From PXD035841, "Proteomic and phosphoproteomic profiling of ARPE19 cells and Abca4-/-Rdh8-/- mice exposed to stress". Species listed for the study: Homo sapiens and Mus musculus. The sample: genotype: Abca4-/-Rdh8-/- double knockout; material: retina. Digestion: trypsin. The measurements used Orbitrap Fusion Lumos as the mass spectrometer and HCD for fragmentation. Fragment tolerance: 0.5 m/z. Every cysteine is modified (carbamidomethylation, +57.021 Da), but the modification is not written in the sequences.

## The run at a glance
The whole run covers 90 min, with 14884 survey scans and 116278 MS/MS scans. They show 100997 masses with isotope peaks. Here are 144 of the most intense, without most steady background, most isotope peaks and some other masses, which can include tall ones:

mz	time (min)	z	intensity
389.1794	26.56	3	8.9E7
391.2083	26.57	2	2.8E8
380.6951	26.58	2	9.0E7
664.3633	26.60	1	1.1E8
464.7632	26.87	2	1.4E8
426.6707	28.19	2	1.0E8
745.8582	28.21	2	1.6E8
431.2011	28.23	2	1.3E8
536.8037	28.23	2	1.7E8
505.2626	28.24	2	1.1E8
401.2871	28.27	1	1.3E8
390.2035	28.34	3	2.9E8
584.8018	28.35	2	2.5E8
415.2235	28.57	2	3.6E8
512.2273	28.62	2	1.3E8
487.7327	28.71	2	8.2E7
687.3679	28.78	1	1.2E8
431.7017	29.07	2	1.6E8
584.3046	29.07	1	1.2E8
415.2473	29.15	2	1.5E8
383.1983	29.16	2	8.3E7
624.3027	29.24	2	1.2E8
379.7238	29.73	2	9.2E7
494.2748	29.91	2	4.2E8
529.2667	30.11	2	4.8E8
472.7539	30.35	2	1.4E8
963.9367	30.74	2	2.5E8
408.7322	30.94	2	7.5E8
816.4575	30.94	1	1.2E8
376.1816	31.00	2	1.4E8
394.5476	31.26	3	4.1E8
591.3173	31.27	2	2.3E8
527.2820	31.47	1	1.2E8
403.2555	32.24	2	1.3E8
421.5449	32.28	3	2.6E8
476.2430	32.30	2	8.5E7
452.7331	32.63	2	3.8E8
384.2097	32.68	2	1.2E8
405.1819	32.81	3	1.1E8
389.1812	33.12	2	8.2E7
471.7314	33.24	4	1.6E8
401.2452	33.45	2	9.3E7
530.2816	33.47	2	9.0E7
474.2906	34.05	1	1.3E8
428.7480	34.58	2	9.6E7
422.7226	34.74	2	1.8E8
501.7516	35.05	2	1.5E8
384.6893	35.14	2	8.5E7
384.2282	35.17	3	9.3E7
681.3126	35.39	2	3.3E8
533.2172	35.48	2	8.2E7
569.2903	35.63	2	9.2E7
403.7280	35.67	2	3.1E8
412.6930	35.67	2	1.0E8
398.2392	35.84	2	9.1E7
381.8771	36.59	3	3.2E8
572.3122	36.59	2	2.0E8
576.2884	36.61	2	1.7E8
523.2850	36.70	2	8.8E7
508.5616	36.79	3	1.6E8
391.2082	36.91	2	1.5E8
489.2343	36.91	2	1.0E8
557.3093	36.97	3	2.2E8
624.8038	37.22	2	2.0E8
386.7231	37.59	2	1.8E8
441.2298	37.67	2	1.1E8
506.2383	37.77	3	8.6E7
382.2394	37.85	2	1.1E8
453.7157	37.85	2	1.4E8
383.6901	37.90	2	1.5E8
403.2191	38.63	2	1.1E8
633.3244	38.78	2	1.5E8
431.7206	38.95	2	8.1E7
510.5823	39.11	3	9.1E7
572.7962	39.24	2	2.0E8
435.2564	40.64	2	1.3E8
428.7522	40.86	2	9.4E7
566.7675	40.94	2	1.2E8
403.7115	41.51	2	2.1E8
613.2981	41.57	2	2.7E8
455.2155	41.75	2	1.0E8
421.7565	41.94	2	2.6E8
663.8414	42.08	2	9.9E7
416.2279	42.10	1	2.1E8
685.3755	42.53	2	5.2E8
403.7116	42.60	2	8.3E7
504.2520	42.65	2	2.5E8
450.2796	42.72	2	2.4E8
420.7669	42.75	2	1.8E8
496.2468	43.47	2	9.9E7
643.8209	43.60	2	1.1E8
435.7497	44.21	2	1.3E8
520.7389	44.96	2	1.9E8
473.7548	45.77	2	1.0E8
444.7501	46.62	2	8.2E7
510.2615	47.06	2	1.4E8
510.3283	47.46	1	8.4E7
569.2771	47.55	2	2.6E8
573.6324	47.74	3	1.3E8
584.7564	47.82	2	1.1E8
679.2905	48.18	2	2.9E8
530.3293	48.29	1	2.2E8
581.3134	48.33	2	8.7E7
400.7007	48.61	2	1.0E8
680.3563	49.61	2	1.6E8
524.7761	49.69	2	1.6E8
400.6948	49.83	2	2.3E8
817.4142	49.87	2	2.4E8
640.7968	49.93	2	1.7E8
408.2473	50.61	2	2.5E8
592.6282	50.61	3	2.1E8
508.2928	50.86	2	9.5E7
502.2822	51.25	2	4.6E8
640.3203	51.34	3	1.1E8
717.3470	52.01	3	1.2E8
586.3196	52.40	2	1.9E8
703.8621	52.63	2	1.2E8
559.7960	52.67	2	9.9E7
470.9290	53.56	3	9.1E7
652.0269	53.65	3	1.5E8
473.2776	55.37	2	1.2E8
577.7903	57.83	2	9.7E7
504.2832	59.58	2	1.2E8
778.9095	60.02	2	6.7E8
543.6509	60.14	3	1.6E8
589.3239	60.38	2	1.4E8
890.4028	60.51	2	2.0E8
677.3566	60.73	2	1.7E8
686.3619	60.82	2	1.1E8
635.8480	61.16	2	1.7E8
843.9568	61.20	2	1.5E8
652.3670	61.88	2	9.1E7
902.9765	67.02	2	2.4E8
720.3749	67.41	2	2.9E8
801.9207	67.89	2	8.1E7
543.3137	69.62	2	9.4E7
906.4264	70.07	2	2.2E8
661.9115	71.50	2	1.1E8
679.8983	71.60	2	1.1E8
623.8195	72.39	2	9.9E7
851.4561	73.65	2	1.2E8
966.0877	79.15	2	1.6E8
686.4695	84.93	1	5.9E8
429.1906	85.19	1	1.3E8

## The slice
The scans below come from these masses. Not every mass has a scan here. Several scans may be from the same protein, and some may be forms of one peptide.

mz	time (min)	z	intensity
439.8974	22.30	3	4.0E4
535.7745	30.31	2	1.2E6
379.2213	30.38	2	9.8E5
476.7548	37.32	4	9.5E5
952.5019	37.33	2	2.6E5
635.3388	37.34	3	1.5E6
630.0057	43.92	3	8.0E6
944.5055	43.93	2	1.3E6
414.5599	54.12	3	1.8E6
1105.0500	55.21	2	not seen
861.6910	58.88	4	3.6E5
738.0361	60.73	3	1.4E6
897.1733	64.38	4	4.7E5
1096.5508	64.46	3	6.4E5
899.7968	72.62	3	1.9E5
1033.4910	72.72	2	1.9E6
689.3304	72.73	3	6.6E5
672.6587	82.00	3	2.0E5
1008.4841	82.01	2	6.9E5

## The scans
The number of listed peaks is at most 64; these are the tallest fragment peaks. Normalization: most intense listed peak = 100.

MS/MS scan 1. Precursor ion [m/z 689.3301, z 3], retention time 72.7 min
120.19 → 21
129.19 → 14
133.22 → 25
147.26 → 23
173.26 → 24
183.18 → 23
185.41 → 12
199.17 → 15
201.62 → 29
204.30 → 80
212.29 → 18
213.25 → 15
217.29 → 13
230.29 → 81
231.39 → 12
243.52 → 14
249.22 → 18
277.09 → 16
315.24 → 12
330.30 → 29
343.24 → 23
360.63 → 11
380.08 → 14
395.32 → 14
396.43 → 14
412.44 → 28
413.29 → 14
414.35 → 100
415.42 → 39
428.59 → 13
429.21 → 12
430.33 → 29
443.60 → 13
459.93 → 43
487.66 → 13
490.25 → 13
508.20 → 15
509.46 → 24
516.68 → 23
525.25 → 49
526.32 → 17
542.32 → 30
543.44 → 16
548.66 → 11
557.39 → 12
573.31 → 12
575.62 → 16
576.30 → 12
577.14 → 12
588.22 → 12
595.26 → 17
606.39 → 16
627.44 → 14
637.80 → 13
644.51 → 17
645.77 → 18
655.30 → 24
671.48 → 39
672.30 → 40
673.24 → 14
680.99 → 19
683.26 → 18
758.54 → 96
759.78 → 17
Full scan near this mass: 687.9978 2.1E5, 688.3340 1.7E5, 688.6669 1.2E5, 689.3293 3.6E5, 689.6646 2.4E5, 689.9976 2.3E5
Proposed peptide: DNLSLEFESLCSEQPIGK (0.99)
Peak labels: 120.19 -> Imm-F, 129.19 -> y1-H2O, 147.26 -> y1, 204.30 -> y2, 230.29 -> b2, 315.24 -> a3, 343.24 -> b3, 414.35 -> y4, 415.42 -> y4 iso1, 430.33 -> b4, 459.93 -> y8++, 542.32 -> y5, 671.48 -> y6, 672.30 -> b6, 673.24 -> b6 iso1, 758.54 -> y7

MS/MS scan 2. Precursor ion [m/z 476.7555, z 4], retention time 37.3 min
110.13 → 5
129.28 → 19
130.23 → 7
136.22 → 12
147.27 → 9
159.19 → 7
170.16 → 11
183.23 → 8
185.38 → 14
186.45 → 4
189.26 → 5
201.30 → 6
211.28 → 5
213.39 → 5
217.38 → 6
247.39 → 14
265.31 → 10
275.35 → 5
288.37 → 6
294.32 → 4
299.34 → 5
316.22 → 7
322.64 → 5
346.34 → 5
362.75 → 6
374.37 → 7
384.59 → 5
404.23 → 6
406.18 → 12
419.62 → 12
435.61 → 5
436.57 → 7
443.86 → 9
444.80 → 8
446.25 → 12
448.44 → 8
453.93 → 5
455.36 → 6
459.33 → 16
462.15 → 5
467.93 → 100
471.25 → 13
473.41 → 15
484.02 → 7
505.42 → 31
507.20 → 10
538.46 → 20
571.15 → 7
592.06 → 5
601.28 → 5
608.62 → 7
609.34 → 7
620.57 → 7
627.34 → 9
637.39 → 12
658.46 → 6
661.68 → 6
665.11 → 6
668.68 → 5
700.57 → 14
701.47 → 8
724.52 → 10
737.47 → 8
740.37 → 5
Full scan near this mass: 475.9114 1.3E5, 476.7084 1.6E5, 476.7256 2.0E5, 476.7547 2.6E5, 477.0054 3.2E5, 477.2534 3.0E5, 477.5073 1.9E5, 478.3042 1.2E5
Proposed peptide: EYVIALHM(ox)TTAGKPTQK (0.98)
Peak labels: 110.13 -> Imm-H, 136.22 -> Imm-Y, 147.27 -> y1, 265.31 -> a2, 406.18 -> y11+++, 443.86 -> y12+++, 455.36 -> y4-H2O, 473.41 -> y4, 505.42 -> b4, 608.62 -> y11++, 658.46 -> y6, 665.11 -> y12++, 700.57 -> y13++

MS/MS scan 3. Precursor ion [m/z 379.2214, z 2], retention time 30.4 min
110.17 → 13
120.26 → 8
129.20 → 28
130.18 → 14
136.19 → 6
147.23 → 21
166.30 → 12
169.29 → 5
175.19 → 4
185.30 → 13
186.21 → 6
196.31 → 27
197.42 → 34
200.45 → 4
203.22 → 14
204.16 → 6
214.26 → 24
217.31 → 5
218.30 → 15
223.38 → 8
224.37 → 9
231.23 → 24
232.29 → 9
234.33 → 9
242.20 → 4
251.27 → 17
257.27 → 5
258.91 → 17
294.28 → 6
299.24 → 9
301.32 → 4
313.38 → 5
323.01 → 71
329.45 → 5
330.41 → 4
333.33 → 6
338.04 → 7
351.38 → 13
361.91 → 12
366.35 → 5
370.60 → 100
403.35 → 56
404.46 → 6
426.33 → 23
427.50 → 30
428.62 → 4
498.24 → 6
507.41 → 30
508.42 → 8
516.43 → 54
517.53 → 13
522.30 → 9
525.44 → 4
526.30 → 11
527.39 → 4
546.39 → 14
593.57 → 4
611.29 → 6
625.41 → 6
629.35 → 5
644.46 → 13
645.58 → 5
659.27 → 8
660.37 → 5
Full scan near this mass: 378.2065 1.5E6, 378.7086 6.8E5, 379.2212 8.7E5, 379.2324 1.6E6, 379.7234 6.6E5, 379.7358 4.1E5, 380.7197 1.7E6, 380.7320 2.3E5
Proposed peptide: unknown

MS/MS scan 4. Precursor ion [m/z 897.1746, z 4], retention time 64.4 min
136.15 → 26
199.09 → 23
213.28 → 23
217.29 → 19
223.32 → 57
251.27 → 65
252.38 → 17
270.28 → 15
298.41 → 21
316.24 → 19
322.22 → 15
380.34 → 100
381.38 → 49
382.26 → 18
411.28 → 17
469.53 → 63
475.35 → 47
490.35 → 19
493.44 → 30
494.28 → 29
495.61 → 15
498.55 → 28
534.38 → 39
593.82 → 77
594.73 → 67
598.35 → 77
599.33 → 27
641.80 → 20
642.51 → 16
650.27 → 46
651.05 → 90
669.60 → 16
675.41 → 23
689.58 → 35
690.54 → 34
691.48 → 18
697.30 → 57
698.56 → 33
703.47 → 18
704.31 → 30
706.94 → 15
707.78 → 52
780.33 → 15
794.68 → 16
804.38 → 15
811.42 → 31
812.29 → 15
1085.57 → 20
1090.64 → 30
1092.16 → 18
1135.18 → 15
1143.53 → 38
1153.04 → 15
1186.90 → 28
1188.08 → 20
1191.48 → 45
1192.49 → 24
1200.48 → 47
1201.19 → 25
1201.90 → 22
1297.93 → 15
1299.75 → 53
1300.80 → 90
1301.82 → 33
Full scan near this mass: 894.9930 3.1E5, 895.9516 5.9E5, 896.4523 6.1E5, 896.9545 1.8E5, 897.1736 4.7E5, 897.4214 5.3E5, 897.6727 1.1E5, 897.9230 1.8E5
Proposed peptide: ESVLQFHPQANIEAHHDSIMNPDYNVEFFR with an M+1 precursor (0.75); alternatively ESVLQFHPQAN(deam)IEAHHDSIMNPDYNVEFFR (0.05)
Peak labels under the best match: 136.15 -> Imm-Y, 199.09 -> b2-H2O, 217.29 -> b2, 316.24 -> b3, 322.22 -> y2, 411.28 -> b4-H2O, 469.53 -> y3, 593.82 -> y9++, 598.35 -> y4, 599.33 -> y4 iso1, 651.05 -> y10++, 697.30 -> y5, 704.31 -> b6, 811.42 -> y6, 812.29 -> y6 iso1, 1090.64 -> y27+++, 1143.53 -> b20++, 1200.48 -> b21++, 1300.80 -> y10, 1301.82 -> y10 iso1

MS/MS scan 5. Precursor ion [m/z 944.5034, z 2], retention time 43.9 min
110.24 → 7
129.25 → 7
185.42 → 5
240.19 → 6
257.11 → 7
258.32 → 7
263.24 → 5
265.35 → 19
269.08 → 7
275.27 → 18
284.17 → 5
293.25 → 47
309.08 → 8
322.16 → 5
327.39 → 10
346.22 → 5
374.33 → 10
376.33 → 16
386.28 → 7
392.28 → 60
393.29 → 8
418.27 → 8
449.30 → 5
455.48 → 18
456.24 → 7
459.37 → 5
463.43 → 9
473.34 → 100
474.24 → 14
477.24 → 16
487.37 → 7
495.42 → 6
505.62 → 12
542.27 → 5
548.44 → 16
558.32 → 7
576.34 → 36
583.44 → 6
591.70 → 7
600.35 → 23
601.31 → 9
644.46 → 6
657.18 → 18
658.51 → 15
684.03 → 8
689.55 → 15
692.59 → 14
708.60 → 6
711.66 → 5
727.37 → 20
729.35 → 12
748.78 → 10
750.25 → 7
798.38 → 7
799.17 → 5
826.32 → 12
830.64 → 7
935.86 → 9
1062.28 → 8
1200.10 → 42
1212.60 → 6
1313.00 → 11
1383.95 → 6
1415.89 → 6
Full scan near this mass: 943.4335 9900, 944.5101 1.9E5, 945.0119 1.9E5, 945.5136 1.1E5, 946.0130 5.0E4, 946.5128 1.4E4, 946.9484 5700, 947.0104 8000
Compared with scan 2, the neutral mass is about 16.00 Da lighter. Recurring here: scan 2's b4, y4 and y6. Moved by the same mass, divided by the ion's charge: that scan's y11++ to 600.35, y12++ to 657.18, y13++ to 692.59.
Proposed peptide: EYVIALHMTTAGKPTQK (0.99)
Peak labels: 110.24 -> Imm-H, 129.25 -> y1-H2O, 257.11 -> y2-H2O, 265.35 -> a2, 275.27 -> y2 or b2-H2O, 293.25 -> b2, 374.33 -> b3-H2O, 376.33 -> y3, 392.28 -> b3, 393.29 -> b3 iso1, 455.48 -> y4-H2O, 473.34 -> y4, 474.24 -> y4 iso1, 477.24 -> a4, 487.37 -> b4-H2O, 505.62 -> b4, 548.44 -> a5, 558.32 -> b5-H2O, 576.34 -> b5, 583.44 -> y5-H2O, 600.35 -> y11++, 657.18 -> y12++, 658.51 -> y6, 689.55 -> b6, 692.59 -> y13++, 711.66 -> y7-H2O, 729.35 -> y7, 826.32 -> b7, 830.64 -> y8, 935.86 -> parent-H2O++, 1200.10 -> y11, 1212.60 -> b11-H2O, 1313.00 -> y12, 1383.95 -> y13, 1415.89 -> b13

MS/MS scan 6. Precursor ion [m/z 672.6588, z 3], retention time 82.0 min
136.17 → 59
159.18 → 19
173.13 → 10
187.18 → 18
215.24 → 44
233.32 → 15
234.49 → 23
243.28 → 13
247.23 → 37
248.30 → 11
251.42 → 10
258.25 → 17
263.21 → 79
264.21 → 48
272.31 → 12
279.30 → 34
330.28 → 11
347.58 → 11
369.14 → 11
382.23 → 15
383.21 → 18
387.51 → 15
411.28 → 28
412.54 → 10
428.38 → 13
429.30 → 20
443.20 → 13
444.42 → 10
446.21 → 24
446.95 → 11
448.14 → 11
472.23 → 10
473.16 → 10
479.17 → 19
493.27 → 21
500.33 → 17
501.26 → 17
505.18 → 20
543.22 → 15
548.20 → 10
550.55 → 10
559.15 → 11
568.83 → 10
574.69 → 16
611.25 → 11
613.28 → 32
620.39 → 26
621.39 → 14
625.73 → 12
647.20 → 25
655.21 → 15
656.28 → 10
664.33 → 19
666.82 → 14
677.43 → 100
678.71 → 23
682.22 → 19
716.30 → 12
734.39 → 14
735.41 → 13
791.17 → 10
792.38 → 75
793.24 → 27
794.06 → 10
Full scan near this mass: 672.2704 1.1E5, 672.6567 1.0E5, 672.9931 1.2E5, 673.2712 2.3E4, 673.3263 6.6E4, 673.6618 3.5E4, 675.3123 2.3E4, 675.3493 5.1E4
Proposed peptide: LEWAFSLYDVDGN(deam)GTISK (0.98)
Peak labels: 136.17 -> Imm-Y, 159.18 -> Imm-W, 215.24 -> a2, 243.28 -> b2, 411.28 -> b3-H2O, 429.30 -> b3, 446.21 -> y9++, 500.33 -> b4, 505.18 -> y5, 613.28 -> b10++, 620.39 -> y6, 621.39 -> y6 iso1, 666.82 -> parent-H2O+++, 677.43 -> y7, 734.39 -> b6, 792.38 -> y8, 793.24 -> y8 iso1

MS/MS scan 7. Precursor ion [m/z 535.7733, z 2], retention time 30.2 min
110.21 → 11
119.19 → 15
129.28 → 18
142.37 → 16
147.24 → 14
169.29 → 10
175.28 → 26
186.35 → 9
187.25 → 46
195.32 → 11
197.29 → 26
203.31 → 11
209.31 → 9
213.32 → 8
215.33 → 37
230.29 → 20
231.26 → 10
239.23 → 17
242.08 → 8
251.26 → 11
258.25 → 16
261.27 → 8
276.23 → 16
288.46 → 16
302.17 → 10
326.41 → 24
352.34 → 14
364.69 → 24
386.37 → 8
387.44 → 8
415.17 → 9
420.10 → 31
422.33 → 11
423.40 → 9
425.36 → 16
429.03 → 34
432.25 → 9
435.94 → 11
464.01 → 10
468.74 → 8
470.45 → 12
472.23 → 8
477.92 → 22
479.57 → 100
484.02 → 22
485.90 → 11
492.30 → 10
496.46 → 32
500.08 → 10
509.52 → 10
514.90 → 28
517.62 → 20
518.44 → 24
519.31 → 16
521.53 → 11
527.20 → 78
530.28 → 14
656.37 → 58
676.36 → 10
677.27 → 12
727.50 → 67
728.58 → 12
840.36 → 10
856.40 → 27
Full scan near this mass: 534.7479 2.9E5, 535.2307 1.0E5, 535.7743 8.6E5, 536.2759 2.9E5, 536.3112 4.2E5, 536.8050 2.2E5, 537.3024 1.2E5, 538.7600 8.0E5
Proposed peptide: LTEACAHLR (0.99)
Peak labels: 110.21 -> Imm-H, 175.28 -> y1, 187.25 -> a2, 197.29 -> b2-H2O, 215.33 -> b2, 288.46 -> y2, 326.41 -> b3-H2O, 415.17 -> b4, 425.36 -> y3, 429.03 -> y7++, 479.57 -> y8++, 496.46 -> y4, 527.20 -> parent-H2O++, 656.37 -> y5, 727.50 -> y6, 728.58 -> y6 iso1, 856.40 -> y7

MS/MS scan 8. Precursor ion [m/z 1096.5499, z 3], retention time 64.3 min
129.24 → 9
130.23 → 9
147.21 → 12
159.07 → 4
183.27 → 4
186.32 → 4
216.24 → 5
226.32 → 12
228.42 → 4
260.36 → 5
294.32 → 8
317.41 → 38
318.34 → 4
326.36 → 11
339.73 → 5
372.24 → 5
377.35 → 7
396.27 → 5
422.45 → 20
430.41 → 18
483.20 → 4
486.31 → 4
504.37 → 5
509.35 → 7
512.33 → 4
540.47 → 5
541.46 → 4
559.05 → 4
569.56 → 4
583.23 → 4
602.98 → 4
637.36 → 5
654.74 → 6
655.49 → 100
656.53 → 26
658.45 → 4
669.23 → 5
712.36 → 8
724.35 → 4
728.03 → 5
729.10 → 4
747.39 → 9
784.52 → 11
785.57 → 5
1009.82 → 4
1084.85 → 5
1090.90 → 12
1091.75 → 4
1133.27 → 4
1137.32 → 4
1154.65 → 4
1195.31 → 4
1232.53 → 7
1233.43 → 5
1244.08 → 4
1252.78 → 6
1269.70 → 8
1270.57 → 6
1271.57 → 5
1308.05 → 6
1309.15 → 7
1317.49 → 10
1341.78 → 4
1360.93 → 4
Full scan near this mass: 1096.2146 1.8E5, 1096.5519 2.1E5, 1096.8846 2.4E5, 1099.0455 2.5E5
Proposed peptide: KPPVPLDWAEVQSQGEANADQQNEPQLGLK with an M+1 precursor (0.80)
Peak labels: 129.24 -> y1-H2O, 130.23 -> y1-NH3, 147.21 -> y1, 159.07 -> Imm-W, 226.32 -> b2, 317.41 -> y3, 422.45 -> b4, 430.41 -> y4, 540.47 -> y5-H2O, 655.49 -> y6, 656.53 -> y6 iso1, 728.03 -> y13++, 747.39 -> b7, 784.52 -> y7, 785.57 -> y7 iso1, 1154.65 -> y10, 1195.31 -> b22++, 1269.70 -> y11, 1270.57 -> y11 iso1, 1360.93 -> b12

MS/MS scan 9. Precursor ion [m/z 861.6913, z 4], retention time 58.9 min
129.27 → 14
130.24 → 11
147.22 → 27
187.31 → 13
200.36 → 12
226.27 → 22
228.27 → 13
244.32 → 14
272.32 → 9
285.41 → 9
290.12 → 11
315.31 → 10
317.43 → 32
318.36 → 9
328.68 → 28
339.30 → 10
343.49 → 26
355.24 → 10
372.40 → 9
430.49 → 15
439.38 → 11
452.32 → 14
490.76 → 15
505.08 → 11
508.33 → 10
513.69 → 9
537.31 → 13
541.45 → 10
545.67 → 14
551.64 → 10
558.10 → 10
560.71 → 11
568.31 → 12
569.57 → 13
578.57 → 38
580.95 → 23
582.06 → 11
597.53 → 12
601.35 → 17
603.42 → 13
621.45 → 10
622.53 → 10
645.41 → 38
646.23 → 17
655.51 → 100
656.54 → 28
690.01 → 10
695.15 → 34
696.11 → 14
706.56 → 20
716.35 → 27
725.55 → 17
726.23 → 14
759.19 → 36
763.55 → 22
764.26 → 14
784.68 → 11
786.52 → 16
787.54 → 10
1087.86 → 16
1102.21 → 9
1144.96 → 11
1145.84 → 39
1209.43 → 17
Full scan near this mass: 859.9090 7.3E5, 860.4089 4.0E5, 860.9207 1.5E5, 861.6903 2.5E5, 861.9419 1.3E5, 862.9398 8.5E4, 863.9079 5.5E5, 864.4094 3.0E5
Proposed peptide: RKPPVPLDWAEVQSQGEANADQQNEPQLGLK with an M+1 precursor (0.80)
Peak labels: 129.27 -> a1 or y1-H2O, 147.22 -> y1, 285.41 -> b2, 290.12 -> b5++, 317.43 -> y3, 430.49 -> y4, 541.45 -> y5-NH3, 545.67 -> b9++, 578.57 -> b5, 580.95 -> b10++, 645.41 -> b11++, 655.51 -> y6, 656.54 -> y6 iso1, 695.15 -> b12++, 759.19 -> b13++, 763.55 -> y14++, 784.68 -> y7, 1087.86 -> b20++, 1209.43 -> b22++

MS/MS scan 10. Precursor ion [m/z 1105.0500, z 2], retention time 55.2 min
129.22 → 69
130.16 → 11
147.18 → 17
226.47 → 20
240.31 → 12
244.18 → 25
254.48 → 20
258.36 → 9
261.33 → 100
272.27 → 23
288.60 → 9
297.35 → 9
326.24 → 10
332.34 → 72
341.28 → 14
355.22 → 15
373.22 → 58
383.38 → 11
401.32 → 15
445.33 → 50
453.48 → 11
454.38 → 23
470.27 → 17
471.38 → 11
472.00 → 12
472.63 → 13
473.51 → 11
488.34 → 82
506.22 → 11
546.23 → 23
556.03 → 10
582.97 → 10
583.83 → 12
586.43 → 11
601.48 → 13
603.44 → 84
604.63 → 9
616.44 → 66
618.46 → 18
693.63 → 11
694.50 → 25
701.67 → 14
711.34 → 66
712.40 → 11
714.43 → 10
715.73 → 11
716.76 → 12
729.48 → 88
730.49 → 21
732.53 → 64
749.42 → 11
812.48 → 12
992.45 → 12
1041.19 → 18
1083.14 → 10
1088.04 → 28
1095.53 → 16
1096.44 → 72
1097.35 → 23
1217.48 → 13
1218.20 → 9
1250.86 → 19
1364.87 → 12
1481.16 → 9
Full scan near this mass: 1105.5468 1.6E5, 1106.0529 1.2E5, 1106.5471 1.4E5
Proposed peptide: KEDDKLTEEEFIEGTLANK (0.99)
Peak labels: 129.22 -> y1-H2O, 147.18 -> y1, 240.31 -> b2-H2O, 244.18 -> y2-NH3, 258.36 -> b2, 261.33 -> y2, 332.34 -> y3, 355.22 -> b3-H2O, 373.22 -> b3, 445.33 -> y4, 470.27 -> b4-H2O, 488.34 -> b4, 546.23 -> y5, 586.43 -> y6-NH3, 603.44 -> y6, 604.63 -> y6 iso1, 616.44 -> b5, 711.34 -> b6-H2O, 714.43 -> y7-H2O, 729.48 -> b6, 730.49 -> b6 iso1, 732.53 -> y7, 812.48 -> b7-H2O, 992.45 -> y9, 1041.19 -> y18++, 1096.44 -> parent-H2O++, 1217.48 -> b10, 1250.86 -> y11, 1364.87 -> b11

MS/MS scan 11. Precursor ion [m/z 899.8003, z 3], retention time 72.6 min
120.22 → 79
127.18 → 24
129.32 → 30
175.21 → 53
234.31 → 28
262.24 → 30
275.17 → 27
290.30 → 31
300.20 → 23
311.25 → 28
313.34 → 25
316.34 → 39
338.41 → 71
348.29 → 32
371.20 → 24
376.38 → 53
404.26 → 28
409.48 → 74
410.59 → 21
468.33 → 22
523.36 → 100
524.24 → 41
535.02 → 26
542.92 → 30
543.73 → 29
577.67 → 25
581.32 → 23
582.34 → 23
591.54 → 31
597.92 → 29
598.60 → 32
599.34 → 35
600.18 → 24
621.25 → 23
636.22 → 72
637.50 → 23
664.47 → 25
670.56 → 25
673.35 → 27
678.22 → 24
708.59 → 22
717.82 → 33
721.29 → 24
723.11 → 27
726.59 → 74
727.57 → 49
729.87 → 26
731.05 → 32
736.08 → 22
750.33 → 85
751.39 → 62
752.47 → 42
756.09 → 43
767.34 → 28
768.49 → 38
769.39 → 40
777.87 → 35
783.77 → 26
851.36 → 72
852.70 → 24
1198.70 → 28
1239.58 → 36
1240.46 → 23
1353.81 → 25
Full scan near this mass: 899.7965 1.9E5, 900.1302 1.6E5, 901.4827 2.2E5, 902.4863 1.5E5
Proposed peptide: KLENLK(carb)SLDLFNCEVTNLNAYR (0.85)
Peak labels: 120.22 -> Imm-F, 175.21 -> y1, 262.24 -> y4++, 338.41 -> y2, 371.20 -> b3, 409.48 -> y3, 410.59 -> y3 iso1, 468.33 -> b4-NH3, 523.36 -> y4, 524.24 -> y4 iso1, 542.92 -> b9++, 581.32 -> b5-NH3, 599.34 -> b10++, 636.22 -> y5, 673.35 -> b11++, 729.87 -> b12++, 750.33 -> y6, 769.39 -> b6, 851.36 -> y7, 1239.58 -> y10, 1240.46 -> y10 iso1, 1353.81 -> y11

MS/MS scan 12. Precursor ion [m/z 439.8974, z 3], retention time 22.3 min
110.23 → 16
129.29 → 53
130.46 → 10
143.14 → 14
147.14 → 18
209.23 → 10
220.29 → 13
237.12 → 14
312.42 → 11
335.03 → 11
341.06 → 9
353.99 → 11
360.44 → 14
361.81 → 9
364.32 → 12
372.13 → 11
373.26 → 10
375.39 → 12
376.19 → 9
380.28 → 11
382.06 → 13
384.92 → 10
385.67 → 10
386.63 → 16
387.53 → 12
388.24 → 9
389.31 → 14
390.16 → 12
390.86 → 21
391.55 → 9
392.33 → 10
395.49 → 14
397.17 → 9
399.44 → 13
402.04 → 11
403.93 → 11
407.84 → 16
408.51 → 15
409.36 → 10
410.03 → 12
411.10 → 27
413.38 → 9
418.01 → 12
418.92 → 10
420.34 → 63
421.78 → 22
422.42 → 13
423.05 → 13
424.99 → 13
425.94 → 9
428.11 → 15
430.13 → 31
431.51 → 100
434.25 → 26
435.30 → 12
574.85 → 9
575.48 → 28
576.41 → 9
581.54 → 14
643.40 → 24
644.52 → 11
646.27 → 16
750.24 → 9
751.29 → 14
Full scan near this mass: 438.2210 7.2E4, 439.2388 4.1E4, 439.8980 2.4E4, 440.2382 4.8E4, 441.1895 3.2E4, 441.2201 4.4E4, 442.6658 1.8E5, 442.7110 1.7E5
Proposed peptide: KQSSSGPASQGGVK (0.98)
Peak labels: 129.29 -> y1-H2O or b2++, 147.14 -> y1, 360.44 -> y4, 413.38 -> b4-H2O, 431.51 -> b4, 434.25 -> parent-H2O+++, 575.48 -> y6 or b6

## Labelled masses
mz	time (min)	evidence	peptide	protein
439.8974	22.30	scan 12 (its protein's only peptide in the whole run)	KQSSSGPASQGGVK	Nelfe (rests on one peptide)
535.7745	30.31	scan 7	LTEACAHLR	Pdxp
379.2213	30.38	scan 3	unlabelled	-
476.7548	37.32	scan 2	EYVIALHM(ox)TTAGKPTQK	Rcvrn
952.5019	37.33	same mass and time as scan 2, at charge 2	EYVIALHM(ox)TTAGKPTQK	Rcvrn
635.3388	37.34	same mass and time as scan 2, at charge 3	EYVIALHM(ox)TTAGKPTQK	Rcvrn
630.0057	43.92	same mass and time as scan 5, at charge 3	EYVIALHMTTAGKPTQK	Rcvrn
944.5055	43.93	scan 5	EYVIALHMTTAGKPTQK	Rcvrn
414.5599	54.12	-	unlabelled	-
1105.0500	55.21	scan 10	KEDDKLTEEEFIEGTLANK	Rcvrn
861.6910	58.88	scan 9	RKPPVPLDWAEVQSQGEANADQQNEPQLGLK with an M+1 precursor (uncertain)	Uba2, if the peptide is right
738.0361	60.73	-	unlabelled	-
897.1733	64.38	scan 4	ESVLQFHPQANIEAHHDSIMNPDYNVEFFR with an M+1 precursor (uncertain)	Uba2, if the peptide is right
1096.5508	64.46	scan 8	KPPVPLDWAEVQSQGEANADQQNEPQLGLK with an M+1 precursor (uncertain)	Uba2, if the peptide is right
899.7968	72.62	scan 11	KLENLK(carb)SLDLFNCEVTNLNAYR	Anp32a
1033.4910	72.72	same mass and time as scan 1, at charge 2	DNLSLEFESLCSEQPIGK	Grk1
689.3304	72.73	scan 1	DNLSLEFESLCSEQPIGK	Grk1
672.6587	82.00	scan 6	LEWAFSLYDVDGN(deam)GTISK	Rcvrn
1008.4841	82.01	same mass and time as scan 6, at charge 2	LEWAFSLYDVDGN(deam)GTISK	Rcvrn

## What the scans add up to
- Scans 2, 5, 6 and 10: 3 peptides of Recoverin (Rcvrn, P34057). These scans cover residues 85-119 and 162-180 of its 202 residues.